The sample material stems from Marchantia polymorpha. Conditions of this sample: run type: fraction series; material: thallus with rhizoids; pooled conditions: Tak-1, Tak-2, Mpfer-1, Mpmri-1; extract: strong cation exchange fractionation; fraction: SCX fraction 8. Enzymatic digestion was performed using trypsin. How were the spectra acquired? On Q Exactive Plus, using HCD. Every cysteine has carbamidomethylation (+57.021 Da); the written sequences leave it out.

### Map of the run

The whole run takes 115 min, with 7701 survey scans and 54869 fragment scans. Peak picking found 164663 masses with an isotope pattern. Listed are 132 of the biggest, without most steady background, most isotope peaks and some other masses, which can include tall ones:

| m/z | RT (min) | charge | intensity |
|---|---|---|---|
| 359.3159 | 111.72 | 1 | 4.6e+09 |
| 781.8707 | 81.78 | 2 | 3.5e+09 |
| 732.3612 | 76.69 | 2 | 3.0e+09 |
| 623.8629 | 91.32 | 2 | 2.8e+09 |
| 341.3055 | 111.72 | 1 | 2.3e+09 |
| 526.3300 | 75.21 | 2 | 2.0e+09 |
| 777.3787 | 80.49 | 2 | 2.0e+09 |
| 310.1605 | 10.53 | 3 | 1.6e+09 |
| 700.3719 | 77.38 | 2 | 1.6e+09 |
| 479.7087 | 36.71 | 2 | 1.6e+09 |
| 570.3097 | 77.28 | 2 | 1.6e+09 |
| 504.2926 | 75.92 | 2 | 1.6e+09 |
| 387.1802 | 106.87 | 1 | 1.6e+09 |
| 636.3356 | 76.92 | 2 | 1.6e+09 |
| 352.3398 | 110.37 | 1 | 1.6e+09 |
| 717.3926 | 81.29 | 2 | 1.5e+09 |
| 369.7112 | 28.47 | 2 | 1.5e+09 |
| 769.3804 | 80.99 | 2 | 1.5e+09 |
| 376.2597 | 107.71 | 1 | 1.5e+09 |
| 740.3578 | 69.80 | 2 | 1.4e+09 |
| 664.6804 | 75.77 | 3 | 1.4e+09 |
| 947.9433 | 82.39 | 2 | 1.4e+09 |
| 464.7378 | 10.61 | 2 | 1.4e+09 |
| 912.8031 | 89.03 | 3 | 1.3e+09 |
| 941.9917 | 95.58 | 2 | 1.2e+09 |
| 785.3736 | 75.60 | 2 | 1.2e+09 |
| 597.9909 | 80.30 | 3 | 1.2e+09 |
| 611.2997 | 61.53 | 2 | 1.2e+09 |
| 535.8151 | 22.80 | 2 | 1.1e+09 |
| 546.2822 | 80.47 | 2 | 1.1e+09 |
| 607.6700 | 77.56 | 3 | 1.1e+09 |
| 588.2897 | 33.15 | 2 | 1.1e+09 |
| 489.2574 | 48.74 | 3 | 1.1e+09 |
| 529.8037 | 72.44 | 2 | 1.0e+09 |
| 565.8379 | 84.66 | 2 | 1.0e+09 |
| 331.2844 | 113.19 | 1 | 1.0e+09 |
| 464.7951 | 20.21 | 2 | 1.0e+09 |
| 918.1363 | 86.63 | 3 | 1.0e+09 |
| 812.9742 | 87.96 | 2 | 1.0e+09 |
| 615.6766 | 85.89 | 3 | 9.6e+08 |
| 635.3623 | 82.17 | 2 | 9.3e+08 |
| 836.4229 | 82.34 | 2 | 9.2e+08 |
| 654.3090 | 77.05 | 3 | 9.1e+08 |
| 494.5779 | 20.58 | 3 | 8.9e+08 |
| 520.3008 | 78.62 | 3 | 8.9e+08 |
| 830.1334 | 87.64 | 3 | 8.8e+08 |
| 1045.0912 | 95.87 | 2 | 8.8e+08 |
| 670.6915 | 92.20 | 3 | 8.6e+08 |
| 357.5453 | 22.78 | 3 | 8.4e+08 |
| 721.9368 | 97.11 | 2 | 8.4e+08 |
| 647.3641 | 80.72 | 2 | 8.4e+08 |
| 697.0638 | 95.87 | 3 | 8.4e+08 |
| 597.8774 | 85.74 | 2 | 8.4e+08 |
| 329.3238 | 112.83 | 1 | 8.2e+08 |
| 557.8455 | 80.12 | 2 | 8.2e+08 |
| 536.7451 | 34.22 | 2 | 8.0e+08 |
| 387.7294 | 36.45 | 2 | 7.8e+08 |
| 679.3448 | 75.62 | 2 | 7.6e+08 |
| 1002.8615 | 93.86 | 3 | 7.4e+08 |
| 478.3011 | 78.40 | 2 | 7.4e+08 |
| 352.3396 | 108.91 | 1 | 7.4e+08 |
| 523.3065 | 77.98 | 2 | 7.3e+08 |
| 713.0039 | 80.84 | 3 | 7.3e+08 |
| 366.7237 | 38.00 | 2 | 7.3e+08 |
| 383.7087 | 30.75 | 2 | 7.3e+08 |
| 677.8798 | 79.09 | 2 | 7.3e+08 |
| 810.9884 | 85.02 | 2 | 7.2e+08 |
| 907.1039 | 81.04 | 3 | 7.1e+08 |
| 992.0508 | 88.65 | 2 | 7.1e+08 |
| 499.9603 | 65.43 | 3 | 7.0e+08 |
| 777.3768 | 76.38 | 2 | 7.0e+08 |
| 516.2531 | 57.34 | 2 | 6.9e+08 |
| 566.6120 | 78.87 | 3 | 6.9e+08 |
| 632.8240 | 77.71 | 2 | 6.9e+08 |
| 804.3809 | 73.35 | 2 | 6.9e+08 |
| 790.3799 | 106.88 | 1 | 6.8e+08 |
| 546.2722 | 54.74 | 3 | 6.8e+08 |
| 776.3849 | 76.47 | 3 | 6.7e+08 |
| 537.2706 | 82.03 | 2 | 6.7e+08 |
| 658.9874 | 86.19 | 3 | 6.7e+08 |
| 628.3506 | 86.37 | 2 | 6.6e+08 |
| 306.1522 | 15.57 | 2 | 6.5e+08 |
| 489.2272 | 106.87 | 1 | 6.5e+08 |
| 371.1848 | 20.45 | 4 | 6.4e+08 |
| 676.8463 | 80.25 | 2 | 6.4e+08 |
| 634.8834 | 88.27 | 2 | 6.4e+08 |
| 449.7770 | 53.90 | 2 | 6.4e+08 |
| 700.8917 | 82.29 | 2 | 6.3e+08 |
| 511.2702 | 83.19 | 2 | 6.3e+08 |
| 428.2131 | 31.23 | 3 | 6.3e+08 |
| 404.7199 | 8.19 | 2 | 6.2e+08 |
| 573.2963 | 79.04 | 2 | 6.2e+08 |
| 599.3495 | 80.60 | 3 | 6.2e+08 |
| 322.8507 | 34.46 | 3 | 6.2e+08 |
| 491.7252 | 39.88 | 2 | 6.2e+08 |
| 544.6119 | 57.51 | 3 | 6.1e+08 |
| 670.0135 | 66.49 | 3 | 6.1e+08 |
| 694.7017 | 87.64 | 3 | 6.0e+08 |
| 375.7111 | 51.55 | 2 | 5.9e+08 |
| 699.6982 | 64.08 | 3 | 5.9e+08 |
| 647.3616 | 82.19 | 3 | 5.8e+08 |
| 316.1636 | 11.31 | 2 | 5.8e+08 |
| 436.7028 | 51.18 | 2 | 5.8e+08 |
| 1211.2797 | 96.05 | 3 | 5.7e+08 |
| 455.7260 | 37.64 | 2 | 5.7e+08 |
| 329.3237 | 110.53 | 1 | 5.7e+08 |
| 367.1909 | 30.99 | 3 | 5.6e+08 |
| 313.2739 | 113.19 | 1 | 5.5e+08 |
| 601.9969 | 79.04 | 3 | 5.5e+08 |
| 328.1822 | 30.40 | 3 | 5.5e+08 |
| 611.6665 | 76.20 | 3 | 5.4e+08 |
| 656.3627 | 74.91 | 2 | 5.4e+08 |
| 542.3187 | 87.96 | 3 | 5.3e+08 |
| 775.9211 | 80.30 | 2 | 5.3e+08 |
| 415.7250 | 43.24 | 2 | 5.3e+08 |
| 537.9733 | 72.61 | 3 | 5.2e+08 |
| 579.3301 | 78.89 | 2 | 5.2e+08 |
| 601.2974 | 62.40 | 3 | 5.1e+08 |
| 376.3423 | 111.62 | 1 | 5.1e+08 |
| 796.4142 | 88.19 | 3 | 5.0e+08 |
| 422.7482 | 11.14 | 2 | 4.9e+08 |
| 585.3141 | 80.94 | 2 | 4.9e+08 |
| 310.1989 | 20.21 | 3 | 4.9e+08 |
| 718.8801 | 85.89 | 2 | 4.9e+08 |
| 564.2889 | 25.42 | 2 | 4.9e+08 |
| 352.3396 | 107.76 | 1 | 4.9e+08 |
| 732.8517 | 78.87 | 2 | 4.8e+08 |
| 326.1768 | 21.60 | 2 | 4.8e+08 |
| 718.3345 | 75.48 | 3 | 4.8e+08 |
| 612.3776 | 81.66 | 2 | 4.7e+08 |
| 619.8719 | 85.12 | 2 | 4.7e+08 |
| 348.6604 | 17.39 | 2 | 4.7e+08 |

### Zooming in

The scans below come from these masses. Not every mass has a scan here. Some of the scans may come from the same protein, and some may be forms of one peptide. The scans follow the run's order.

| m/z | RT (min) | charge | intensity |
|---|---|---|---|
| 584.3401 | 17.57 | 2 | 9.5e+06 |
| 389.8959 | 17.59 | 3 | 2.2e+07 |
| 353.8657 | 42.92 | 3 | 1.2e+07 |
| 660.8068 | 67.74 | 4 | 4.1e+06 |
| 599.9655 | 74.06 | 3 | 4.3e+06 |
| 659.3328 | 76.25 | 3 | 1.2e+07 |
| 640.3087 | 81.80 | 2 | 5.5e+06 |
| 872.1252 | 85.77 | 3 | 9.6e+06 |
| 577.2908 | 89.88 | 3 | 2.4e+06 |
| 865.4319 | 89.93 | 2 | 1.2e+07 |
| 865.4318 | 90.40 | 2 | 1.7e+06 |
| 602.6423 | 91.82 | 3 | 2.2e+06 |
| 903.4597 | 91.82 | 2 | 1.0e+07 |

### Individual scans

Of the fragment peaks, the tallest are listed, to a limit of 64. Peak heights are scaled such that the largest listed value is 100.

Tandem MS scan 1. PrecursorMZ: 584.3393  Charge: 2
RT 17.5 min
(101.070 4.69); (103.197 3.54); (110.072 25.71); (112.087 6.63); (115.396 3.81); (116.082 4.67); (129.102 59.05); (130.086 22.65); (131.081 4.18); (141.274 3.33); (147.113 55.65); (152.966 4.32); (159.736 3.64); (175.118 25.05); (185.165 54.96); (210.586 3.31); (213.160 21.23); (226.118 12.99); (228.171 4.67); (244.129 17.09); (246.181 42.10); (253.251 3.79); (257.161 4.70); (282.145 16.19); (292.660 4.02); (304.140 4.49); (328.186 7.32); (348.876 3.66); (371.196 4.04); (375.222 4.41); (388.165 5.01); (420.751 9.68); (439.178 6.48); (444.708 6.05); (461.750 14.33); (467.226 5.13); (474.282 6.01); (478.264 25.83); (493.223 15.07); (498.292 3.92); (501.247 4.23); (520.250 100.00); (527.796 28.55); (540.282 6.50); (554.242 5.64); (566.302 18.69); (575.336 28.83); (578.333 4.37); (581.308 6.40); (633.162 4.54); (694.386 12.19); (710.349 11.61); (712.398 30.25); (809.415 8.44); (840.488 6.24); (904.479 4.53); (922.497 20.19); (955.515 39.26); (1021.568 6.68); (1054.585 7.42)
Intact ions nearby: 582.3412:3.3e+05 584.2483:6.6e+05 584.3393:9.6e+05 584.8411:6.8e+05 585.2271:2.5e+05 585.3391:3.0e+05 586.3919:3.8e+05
Matches:
- IVDKHTVEVK (99%)
Source protein: Glutathione reductase (Mp_1g25390, A0AAF6AU61)
Labelled peaks: 110.072 (imm(H)) | 129.102 (y1-H2O) | 130.086 (y1-NH3) | 147.113 (y1) | 185.165 (a2) | 213.160 (b2) | 228.171 (y2-H2O) | 244.129 (int(DK)) | 246.181 (y2) | 328.186 (b3) | 375.222 (y3) | 420.751 (y7^2) | 461.750 (b8^2) | 467.226 (int(HTVE)) | 478.264 (y8^2) | 527.796 (y9^2) | 575.336 (y5) | 694.386 (b6) | 712.398 (y6) | 840.488 (y7) | 904.479 (b8-H2O) | 922.497 (b8) | 955.515 (y8) | 1021.568 (b9) | 1054.585 (y9)

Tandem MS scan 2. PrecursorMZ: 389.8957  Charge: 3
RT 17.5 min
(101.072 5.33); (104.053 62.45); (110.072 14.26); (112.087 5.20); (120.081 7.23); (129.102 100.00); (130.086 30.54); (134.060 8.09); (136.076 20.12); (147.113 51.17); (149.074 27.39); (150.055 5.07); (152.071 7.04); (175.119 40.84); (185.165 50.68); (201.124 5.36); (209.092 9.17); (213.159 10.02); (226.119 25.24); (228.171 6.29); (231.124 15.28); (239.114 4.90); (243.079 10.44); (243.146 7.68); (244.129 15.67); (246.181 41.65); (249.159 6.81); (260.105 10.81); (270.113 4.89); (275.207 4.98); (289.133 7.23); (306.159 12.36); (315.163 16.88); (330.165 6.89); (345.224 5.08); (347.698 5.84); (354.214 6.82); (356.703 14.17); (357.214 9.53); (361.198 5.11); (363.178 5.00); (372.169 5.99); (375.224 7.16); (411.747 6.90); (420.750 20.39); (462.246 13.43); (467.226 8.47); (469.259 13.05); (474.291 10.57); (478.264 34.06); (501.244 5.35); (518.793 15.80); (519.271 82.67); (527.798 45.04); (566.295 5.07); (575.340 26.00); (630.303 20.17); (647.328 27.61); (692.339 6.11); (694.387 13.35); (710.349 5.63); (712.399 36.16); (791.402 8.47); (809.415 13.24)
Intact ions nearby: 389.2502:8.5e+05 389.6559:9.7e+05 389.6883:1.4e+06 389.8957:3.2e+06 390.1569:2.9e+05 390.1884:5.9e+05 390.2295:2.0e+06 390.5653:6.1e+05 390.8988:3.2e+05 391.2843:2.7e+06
Same neutral mass as scan 1, in a different charge state and at about the same time. Recurring here: scan 1's y1, y2, y3, y5, y6, y7^2, y8^2 and y9^2.
Matches:
- IVDKHTVEVK (99%)
Source protein: Glutathione reductase (Mp_1g25390, A0AAF6AU61)
Labelled peaks: 110.072 (imm(H)) | 129.102 (y1-H2O) | 130.086 (y1-NH3) | 147.113 (y1) | 185.165 (a2) | 201.124 (int(TV)) | 213.159 (b2) | 228.171 (y2-H2O) | 239.114 (int(HT)) | 244.129 (int(DK)) | 246.181 (y2) | 330.165 (int(TVE)) | 347.698 (b6^2) | 356.703 (y6^2) | 357.214 (y3-H2O) | 375.224 (y3) | 411.747 (y7-H2O^2) | 420.750 (y7^2) | 467.226 (int(HTVE)) | 469.259 (y8-H2O^2) | 474.291 (y4) | 478.264 (y8^2) | 518.793 (y9-H2O^2) | 527.798 (y9^2) | 575.340 (y5) | 694.387 (b6) | 712.399 (y6)

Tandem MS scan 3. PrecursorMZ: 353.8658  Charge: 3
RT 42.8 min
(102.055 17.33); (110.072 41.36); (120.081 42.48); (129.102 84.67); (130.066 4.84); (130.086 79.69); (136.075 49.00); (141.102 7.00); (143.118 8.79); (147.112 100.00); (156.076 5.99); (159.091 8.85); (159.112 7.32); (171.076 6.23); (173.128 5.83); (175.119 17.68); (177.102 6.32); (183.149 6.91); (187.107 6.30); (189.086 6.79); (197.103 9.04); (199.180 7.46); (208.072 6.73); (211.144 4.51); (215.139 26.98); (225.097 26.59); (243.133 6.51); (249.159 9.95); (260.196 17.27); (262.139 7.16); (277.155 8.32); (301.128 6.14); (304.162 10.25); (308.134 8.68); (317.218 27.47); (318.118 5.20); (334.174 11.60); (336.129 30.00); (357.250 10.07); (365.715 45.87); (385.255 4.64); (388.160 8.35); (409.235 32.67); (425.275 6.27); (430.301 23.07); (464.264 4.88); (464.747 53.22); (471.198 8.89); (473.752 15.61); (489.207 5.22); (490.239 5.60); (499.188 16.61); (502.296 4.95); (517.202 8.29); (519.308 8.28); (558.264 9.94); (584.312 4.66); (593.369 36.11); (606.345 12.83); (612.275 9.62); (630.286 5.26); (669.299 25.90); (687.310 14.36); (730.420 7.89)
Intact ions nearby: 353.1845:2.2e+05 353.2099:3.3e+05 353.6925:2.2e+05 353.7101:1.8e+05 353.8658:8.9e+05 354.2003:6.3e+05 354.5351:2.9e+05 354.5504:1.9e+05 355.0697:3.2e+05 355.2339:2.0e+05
Matches:
- LESHYLGIK (99%)
Source protein: Glutathione reductase (Mp_1g25390, A0AAF6AU61)
Labelled peaks: 102.055 (imm(E)) | 110.072 (imm(H)) | 129.102 (y1-H2O) | 130.086 (y1-NH3) | 136.075 (imm(Y)) | 147.112 (y1) | 159.112 (y3^2) | 197.103 (int(SH-CO)) | 215.139 (a2) | 225.097 (int(SH)) | 243.133 (b2) | 249.159 (int(YL-CO)) | 260.196 (y2) | 277.155 (int(YL)) | 301.128 (int(HY)) | 317.218 (y3) | 334.174 (int(YLG)) | 365.715 (y6^2) | 388.160 (int(SHY)) | 409.235 (y7^2) | 430.301 (y4) | 464.747 (y8-H2O^2) | 473.752 (y8^2) | 517.202 (int(ESHY)) | 593.369 (y5) | 612.275 (b5-H2O) | 630.286 (b5) | 730.420 (y6)

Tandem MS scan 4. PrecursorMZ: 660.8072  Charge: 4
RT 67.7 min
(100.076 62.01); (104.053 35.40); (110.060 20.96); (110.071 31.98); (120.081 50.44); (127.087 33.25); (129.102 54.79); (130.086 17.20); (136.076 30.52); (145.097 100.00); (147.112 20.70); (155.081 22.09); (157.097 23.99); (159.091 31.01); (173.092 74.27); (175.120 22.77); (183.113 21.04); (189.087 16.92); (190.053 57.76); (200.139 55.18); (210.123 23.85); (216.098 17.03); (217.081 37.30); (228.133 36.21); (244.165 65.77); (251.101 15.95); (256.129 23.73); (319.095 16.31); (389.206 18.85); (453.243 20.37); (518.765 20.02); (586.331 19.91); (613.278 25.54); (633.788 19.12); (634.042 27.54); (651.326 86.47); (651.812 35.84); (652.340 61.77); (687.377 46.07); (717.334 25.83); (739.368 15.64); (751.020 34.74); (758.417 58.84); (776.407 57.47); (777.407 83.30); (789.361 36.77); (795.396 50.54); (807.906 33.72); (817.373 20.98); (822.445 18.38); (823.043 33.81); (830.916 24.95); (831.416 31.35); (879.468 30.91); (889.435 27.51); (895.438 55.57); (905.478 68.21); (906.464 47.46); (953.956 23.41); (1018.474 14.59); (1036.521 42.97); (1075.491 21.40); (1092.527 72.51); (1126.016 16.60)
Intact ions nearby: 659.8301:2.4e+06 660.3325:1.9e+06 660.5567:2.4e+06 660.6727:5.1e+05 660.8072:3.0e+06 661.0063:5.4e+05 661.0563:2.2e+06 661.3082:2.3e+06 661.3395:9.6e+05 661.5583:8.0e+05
Matches:
- ATTDTNEEYHVDQVMFATGREPK selected as M+1 (99%)
Source protein: Glutathione reductase (Mp_1g25390, A0AAF6AU61)
Labelled peaks: 104.053 (imm(M)) | 110.071 (imm(H)) | 120.081 (imm(F)) | 129.102 (y1-H2O) | 130.086 (y1-NH3) | 136.076 (imm(Y)) | 145.097 (a2) | 147.112 (y1) | 155.081 (b2-H2O) | 173.092 (b2) | 189.087 (int(TD-CO)) | 200.139 (int(QV-CO)) | 216.098 (int(TN)) | 217.081 (int(TD)) | 228.133 (int(QV)) | 244.165 (y2) | 256.129 (b3-H2O) | 453.243 (y8^2) | 518.765 (y9^2) | 586.331 (y5) | 687.377 (y6) | 717.334 (y18^3) | 739.368 (y13^2) | 751.020 (y19^3) | 758.417 (y7) | 789.361 (y20^3) | 807.906 (y14^2) | 823.043 (y21^3) | 889.435 (y15^2) | 905.478 (y8) | 953.956 (y16^2) | 1018.474 (y17^2) | 1036.521 (y9) | 1075.491 (y18^2) | 1126.016 (y19^2)

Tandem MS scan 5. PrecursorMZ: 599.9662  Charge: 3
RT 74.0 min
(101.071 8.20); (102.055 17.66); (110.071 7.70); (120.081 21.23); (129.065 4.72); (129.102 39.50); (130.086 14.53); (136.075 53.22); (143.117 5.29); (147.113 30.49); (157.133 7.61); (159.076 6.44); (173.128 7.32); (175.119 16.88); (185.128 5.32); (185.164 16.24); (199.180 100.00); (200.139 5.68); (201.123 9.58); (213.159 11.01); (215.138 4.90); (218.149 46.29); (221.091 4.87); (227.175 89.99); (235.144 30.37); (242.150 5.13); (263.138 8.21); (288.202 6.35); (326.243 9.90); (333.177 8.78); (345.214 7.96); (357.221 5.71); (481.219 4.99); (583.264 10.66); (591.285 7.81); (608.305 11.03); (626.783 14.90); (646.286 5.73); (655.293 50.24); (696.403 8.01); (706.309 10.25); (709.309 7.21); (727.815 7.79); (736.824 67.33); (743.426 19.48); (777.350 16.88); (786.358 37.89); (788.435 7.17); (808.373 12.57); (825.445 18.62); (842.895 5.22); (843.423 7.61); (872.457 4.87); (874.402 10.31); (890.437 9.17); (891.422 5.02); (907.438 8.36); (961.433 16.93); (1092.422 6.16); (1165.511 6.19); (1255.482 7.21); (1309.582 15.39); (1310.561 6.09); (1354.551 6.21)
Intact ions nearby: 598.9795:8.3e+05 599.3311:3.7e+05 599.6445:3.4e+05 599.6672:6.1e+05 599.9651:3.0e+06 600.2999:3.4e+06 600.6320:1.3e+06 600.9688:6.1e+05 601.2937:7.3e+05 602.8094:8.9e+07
Matches:
- ILVYGSGFSHEFQDAK (99%)
Source protein: Glutathione reductase (Mp_1g25390, A0AAF6AU61)
Labelled peaks: 101.071 (imm(Q)) | 102.055 (imm(E)) | 110.071 (imm(H)) | 120.081 (imm(F)) | 129.102 (y1-H2O) | 130.086 (y1-NH3) | 136.075 (imm(Y)) | 147.113 (y1) | 185.164 (int(LV-CO)) | 199.180 (a2) | 200.139 (y2-H2O) | 201.123 (y2-NH3) | 213.159 (int(LV)) | 218.149 (y2) | 221.091 (int(YG)) | 227.175 (b2) | 235.144 (int(VY-CO)) | 263.138 (int(VY)) | 326.243 (b3) | 333.177 (y3) | 481.219 (y8^2) | 583.264 (y10^2) | 608.305 (y5) | 626.783 (y11^2) | 646.286 (y12-H2O^2) | 655.293 (y12^2) | 727.815 (y13-H2O^2) | 736.824 (y13^2) | 777.350 (y14-H2O^2) | 786.358 (y14^2) | 842.895 (y15^2) | 874.402 (y7) | 961.433 (y8) | 1309.582 (y12)

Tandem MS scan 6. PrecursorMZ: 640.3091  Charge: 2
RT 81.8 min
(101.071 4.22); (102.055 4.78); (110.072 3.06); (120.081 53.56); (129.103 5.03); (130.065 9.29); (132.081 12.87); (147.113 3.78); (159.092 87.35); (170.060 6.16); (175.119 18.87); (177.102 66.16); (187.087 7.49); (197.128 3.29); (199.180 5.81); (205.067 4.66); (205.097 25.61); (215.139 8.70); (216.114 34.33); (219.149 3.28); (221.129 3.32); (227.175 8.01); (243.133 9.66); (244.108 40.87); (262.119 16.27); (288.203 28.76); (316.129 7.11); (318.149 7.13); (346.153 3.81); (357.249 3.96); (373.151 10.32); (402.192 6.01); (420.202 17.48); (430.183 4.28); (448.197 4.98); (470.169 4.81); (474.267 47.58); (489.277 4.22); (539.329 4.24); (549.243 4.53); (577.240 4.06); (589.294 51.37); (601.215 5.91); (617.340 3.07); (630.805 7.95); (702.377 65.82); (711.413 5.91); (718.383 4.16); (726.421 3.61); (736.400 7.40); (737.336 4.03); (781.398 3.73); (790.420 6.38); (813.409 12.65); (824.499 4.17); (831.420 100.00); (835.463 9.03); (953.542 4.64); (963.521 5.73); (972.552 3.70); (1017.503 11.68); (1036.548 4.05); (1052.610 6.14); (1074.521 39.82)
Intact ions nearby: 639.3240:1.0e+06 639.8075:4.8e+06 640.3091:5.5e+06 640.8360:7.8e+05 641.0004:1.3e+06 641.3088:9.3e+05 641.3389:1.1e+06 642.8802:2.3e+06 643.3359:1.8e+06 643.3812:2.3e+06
Matches:
- GFGWEIDGEIR selected as M+1 (99%)
Source protein: Glutathione reductase (Mp_1g25390, A0AAF6AU61)
Labelled peaks: 102.055 (imm(E)) | 120.081 (imm(F)) | 159.092 (imm(W)) | 175.119 (y1) | 177.102 (a2) | 187.087 (b2-H2O) | 205.097 (b2) | 215.139 (int(EI-CO)) | 243.133 (int(EI)) | 244.108 (b3-H2O) | 262.119 (b3) | 288.203 (y2) | 316.129 (int(WE)) | 373.151 (int(GWE)) | 420.202 (a4) | 430.183 (b4-H2O) | 448.197 (b4) | 474.267 (y4) | 549.243 (a5) | 577.240 (b5) | 589.294 (y5) | 630.805 (p-H2O^2) | 702.377 (y6) | 813.409 (y7-H2O) | 831.420 (y7) | 1017.503 (y8) | 1074.521 (y9)

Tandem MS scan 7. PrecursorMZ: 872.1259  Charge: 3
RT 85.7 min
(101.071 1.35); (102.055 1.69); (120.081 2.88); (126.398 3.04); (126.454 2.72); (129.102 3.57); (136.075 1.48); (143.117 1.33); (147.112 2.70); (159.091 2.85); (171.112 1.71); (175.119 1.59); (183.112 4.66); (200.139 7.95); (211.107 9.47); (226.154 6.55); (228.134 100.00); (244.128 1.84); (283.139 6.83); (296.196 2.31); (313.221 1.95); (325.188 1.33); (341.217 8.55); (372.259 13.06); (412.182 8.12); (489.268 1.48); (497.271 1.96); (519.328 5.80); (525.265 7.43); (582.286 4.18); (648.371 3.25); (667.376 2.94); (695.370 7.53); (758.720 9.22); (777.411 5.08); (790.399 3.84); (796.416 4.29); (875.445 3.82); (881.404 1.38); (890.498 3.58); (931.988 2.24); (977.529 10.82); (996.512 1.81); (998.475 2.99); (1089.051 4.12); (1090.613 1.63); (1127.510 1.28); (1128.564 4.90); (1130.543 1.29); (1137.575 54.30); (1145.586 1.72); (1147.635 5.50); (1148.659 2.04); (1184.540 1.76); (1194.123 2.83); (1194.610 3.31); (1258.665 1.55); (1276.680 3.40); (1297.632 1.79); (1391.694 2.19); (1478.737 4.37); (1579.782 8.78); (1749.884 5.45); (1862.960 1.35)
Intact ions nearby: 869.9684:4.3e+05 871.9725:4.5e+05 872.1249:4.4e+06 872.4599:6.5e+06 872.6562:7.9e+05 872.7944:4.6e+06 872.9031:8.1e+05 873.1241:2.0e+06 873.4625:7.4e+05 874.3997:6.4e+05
Matches:
- LNIPGQELGITSDEGLSLEEFPKK (99%)
Source protein: Glutathione reductase (Mp_1g25390, A0AAF6AU61)
Labelled peaks: 101.071 (imm(Q)) | 102.055 (imm(E)) | 120.081 (imm(F)) | 129.102 (y1-H2O) | 143.117 (int(LG-CO)) | 147.112 (y1) | 171.112 (int(LG)) | 200.139 (a2) | 211.107 (b2-NH3) | 226.154 (int(PK)) | 228.134 (b2) | 283.139 (int(PGQ)) | 313.221 (a3) | 325.188 (int(NIP)) | 341.217 (b3) | 372.259 (y3) | 412.182 (int(PGQE)) | 489.268 (y8^2) | 519.328 (y4) | 525.265 (int(PGQEL)) | 582.286 (int(PGQELG)) | 648.371 (y5) | 758.720 (y21^3) | 777.411 (y6) | 790.399 (y14^2) | 796.416 (y22^3) | 875.445 (y16^2) | 890.498 (y7) | 931.988 (y17^2) | 977.529 (y8) | 996.512 (y18^2) | 1089.051 (y20^2) | 1090.613 (y9) | 1128.564 (y21-H2O^2) | 1137.575 (y21^2) | 1147.635 (y10) | 1194.123 (y22^2) | 1258.665 (y11-H2O) | 1276.680 (y11) | 1391.694 (y12) | 1478.737 (y13) | 1579.782 (y14) | 1749.884 (y16) | 1862.960 (y17)

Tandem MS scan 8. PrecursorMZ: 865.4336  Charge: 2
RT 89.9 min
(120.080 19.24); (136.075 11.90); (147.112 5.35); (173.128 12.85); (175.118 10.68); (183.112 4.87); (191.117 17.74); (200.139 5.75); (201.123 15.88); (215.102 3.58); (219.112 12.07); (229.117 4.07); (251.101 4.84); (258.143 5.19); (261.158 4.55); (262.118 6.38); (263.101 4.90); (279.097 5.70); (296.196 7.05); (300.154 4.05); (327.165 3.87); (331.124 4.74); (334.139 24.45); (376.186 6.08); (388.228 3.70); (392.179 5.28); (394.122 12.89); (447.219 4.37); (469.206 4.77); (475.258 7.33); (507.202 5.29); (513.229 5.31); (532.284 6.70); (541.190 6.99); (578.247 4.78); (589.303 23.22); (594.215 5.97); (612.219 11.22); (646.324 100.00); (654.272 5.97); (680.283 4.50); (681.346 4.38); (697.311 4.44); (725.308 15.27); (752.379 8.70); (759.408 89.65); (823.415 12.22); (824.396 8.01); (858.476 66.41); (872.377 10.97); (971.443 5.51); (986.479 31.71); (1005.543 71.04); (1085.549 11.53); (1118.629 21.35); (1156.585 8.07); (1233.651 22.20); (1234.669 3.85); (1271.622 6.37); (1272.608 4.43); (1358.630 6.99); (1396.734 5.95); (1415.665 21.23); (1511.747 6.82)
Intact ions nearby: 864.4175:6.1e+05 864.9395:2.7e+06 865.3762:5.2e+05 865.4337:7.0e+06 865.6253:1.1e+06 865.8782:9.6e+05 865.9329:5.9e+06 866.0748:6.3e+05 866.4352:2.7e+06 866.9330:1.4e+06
Matches:
- AFDYDLFVIGGGSGGVR (99%)
Source protein: Glutathione reductase (Mp_1g25390, A0AAF6AU61)
Labelled peaks: 120.080 (imm(F)) | 136.075 (imm(Y)) | 175.118 (y1) | 191.117 (a2) | 201.123 (int(DL-CO)) | 219.112 (b2) | 229.117 (int(DL)) | 251.101 (int(DY-CO)) | 261.158 (int(LF)) | 263.101 (int(FD)) | 279.097 (int(DY)) | 334.139 (b3) | 376.186 (int(DLF)) | 388.228 (y4) | 392.179 (int(YDL)) | 394.122 (int(DYD)) | 475.258 (y5) | 532.284 (y6) | 541.190 (int(FDYD)) | 589.303 (y7) | 594.215 (b5-H2O) | 612.219 (b5) | 646.324 (y8) | 725.308 (b6) | 759.408 (y9) | 858.476 (y10) | 872.377 (b7) | 971.443 (b8) | 1005.543 (y11) | 1118.629 (y12) | 1233.651 (y13) | 1396.734 (y14) | 1511.747 (y15)

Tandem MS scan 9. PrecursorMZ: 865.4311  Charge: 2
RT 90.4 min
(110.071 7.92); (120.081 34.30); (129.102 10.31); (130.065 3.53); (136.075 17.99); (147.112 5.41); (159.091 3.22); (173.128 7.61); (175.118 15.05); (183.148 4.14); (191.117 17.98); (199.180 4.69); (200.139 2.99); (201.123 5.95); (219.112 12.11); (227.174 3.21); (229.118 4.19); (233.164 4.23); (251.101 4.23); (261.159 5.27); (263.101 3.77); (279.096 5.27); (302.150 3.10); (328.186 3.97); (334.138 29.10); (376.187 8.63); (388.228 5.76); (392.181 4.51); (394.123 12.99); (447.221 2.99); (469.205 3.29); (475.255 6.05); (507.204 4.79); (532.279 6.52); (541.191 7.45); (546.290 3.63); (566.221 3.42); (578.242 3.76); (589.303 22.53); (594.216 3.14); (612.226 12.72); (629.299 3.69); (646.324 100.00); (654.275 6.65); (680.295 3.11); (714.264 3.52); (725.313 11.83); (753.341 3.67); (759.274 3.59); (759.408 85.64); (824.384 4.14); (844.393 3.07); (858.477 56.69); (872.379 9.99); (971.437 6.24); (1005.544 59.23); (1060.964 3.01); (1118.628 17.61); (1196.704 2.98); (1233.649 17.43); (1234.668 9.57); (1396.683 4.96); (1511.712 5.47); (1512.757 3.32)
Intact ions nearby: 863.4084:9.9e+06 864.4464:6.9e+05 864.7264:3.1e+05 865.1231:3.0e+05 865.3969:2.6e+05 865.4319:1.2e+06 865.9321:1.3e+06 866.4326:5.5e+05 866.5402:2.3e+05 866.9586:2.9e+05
Same precursor as scan 8. The peaks in common include that scan's y6, y7, y8, y9, y10, y11, y12 and y13.
Matches:
- AFDYDLFVIGGGSGGVR (99%)
Source protein: Glutathione reductase (Mp_1g25390, A0AAF6AU61)
Labelled peaks: 120.081 (imm(F)) | 136.075 (imm(Y)) | 175.118 (y1) | 191.117 (a2) | 201.123 (int(DL-CO)) | 219.112 (b2) | 229.118 (int(DL)) | 233.164 (int(LF-CO)) | 251.101 (int(DY-CO)) | 261.159 (int(LF)) | 263.101 (int(FD)) | 279.096 (int(DY)) | 334.138 (b3) | 376.187 (int(DLF)) | 388.228 (y4) | 392.181 (int(YDL)) | 394.123 (int(DYD)) | 475.255 (int(DLFV)) | 507.204 (int(DYDL)) | 532.279 (y6) | 541.191 (int(FDYD)) | 589.303 (y7) | 594.216 (b5-H2O) | 612.226 (b5) | 629.299 (y8-NH3) | 646.324 (y8) | 725.313 (b6) | 759.408 (y9) | 858.477 (y10) | 872.379 (b7) | 1005.544 (y11) | 1118.628 (y12) | 1233.649 (y13)

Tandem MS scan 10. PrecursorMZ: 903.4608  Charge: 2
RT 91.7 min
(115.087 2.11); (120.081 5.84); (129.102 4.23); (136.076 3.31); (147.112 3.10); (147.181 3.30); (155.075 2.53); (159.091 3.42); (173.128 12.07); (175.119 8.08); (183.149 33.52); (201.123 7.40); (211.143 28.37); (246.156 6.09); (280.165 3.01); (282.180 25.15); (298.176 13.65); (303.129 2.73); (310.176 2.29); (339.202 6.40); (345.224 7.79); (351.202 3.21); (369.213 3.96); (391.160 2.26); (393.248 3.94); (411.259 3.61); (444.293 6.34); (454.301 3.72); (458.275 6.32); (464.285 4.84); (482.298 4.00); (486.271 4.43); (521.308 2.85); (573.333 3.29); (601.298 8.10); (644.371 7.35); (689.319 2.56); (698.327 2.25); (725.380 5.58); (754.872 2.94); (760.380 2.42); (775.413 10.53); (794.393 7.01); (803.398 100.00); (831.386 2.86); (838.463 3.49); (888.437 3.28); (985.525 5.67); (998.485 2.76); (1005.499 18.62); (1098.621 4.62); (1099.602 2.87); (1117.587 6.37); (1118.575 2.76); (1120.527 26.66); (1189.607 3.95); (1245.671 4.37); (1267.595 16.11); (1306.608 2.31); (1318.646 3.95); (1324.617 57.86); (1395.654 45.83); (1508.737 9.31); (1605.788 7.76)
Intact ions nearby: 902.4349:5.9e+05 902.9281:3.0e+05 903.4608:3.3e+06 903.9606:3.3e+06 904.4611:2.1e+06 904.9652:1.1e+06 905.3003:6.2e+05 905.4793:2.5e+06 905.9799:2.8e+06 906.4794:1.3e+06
Matches:
- SLPLAGFDTEMAEVVAR (99%)
Source protein: Glutathione reductase (Mp_1g25390, A0AAF6AU61)
Labelled peaks: 120.081 (imm(F)) | 173.128 (a2) | 175.119 (y1) | 183.149 (int(LP-CO)) | 201.123 (b2) | 211.143 (int(LP)) | 246.156 (y2) | 280.165 (b3-H2O) | 282.180 (int(PLA)) | 298.176 (b3) | 339.202 (int(PLAG)) | 345.224 (y3) | 391.160 (int(AGFD)) | 393.248 (b4-H2O) | 411.259 (b4) | 444.293 (y4) | 454.301 (a5) | 464.285 (b5-H2O) | 482.298 (b5) | 486.271 (int(PLAGF)) | 521.308 (b6-H2O) | 573.333 (y5) | 601.298 (int(PLAGFD)) | 644.371 (y6) | 689.319 (y13-H2O^2) | 698.327 (y13^2) | 754.872 (y14^2) | 775.413 (y7) | 794.393 (y15-H2O^2) | 803.398 (y15^2) | 1005.499 (y9) | 1120.527 (y10) | 1267.595 (y11) | 1306.608 (y12-H2O) | 1324.617 (y12) | 1395.654 (y13) | 1508.737 (y14) | 1605.788 (y15)

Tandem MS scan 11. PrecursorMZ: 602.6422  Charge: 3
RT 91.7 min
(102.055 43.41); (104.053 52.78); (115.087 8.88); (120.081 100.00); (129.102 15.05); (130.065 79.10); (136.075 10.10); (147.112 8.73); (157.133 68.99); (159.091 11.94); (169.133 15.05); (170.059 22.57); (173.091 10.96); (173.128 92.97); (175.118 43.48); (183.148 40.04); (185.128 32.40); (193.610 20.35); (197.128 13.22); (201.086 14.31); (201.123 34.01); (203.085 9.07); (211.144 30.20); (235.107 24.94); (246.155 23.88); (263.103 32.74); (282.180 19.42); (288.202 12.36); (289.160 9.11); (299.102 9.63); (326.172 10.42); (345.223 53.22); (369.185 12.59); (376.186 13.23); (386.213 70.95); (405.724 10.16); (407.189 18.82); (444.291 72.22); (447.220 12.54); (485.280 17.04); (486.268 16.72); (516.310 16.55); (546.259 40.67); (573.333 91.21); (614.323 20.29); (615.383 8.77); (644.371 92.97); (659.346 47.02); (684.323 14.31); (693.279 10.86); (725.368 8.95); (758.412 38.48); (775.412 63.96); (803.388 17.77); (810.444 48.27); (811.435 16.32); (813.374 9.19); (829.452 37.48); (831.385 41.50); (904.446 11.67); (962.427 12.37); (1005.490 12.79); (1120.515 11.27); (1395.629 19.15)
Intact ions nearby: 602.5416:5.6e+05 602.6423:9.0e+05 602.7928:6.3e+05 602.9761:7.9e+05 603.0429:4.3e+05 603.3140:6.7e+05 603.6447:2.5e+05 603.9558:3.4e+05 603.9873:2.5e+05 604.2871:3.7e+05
Same neutral mass as scan 10, at another charge and at about the same time. The peaks in common include scan 10's y3, y4, y5, y6, y7, y9, y10 and y15^2.
Matches:
- SLPLAGFDTEMAEVVAR (99%)
Source protein: Glutathione reductase (Mp_1g25390, A0AAF6AU61)
Labelled peaks: 102.055 (imm(E)) | 104.053 (imm(M)) | 120.081 (imm(F)) | 157.133 (int(LA-CO)) | 173.091 (int(AE-CO)) | 173.128 (a2) | 175.118 (y1) | 183.148 (int(LP-CO)) | 185.128 (int(LA)) | 201.086 (int(AE)) | 201.123 (b2) | 203.085 (int(MA)) | 211.144 (int(LP)) | 235.107 (int(FD-CO)) | 246.155 (y2) | 263.103 (int(FD)) | 282.180 (int(PLA)) | 345.223 (y3) | 444.291 (y4) | 486.268 (int(PLAGF)) | 573.333 (y5) | 644.371 (y6) | 775.412 (y7) | 803.388 (y15^2) | 904.446 (y8) | 1005.490 (y9) | 1120.515 (y10)

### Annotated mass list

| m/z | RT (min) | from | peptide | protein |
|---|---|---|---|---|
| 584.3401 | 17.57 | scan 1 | IVDKHTVEVK | Glutathione reductase (A0AAF6AU61) |
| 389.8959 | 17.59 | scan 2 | IVDKHTVEVK | Glutathione reductase (A0AAF6AU61) |
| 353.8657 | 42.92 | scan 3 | LESHYLGIK | Glutathione reductase (A0AAF6AU61) |
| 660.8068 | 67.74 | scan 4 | ATTDTNEEYHVDQVMFATGREPK selected as M+1 | Glutathione reductase (A0AAF6AU61) |
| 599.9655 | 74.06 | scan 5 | ILVYGSGFSHEFQDAK | Glutathione reductase (A0AAF6AU61) |
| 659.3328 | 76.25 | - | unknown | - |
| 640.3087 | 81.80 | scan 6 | GFGWEIDGEIR selected as M+1 | Glutathione reductase (A0AAF6AU61) |
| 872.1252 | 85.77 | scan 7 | LNIPGQELGITSDEGLSLEEFPKK | Glutathione reductase (A0AAF6AU61) |
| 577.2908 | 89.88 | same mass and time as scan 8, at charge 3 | AFDYDLFVIGGGSGGVR | Glutathione reductase (A0AAF6AU61) |
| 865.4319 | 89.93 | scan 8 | AFDYDLFVIGGGSGGVR | Glutathione reductase (A0AAF6AU61) |
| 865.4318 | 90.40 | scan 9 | AFDYDLFVIGGGSGGVR | Glutathione reductase (A0AAF6AU61) |
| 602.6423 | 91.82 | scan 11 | SLPLAGFDTEMAEVVAR | Glutathione reductase (A0AAF6AU61) |
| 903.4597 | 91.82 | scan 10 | SLPLAGFDTEMAEVVAR | Glutathione reductase (A0AAF6AU61) |

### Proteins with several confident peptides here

- Scans 1, 2, 3, 4, 5, 6, 7, 8, 9, 10 and 11: 8 peptides of Glutathione reductase (Mp_1g25390, A0AAF6AU61). These scans cover residues 15-31, 75-101, 140-149, 174-197, 228-244 and 262-293 of its 509 residues.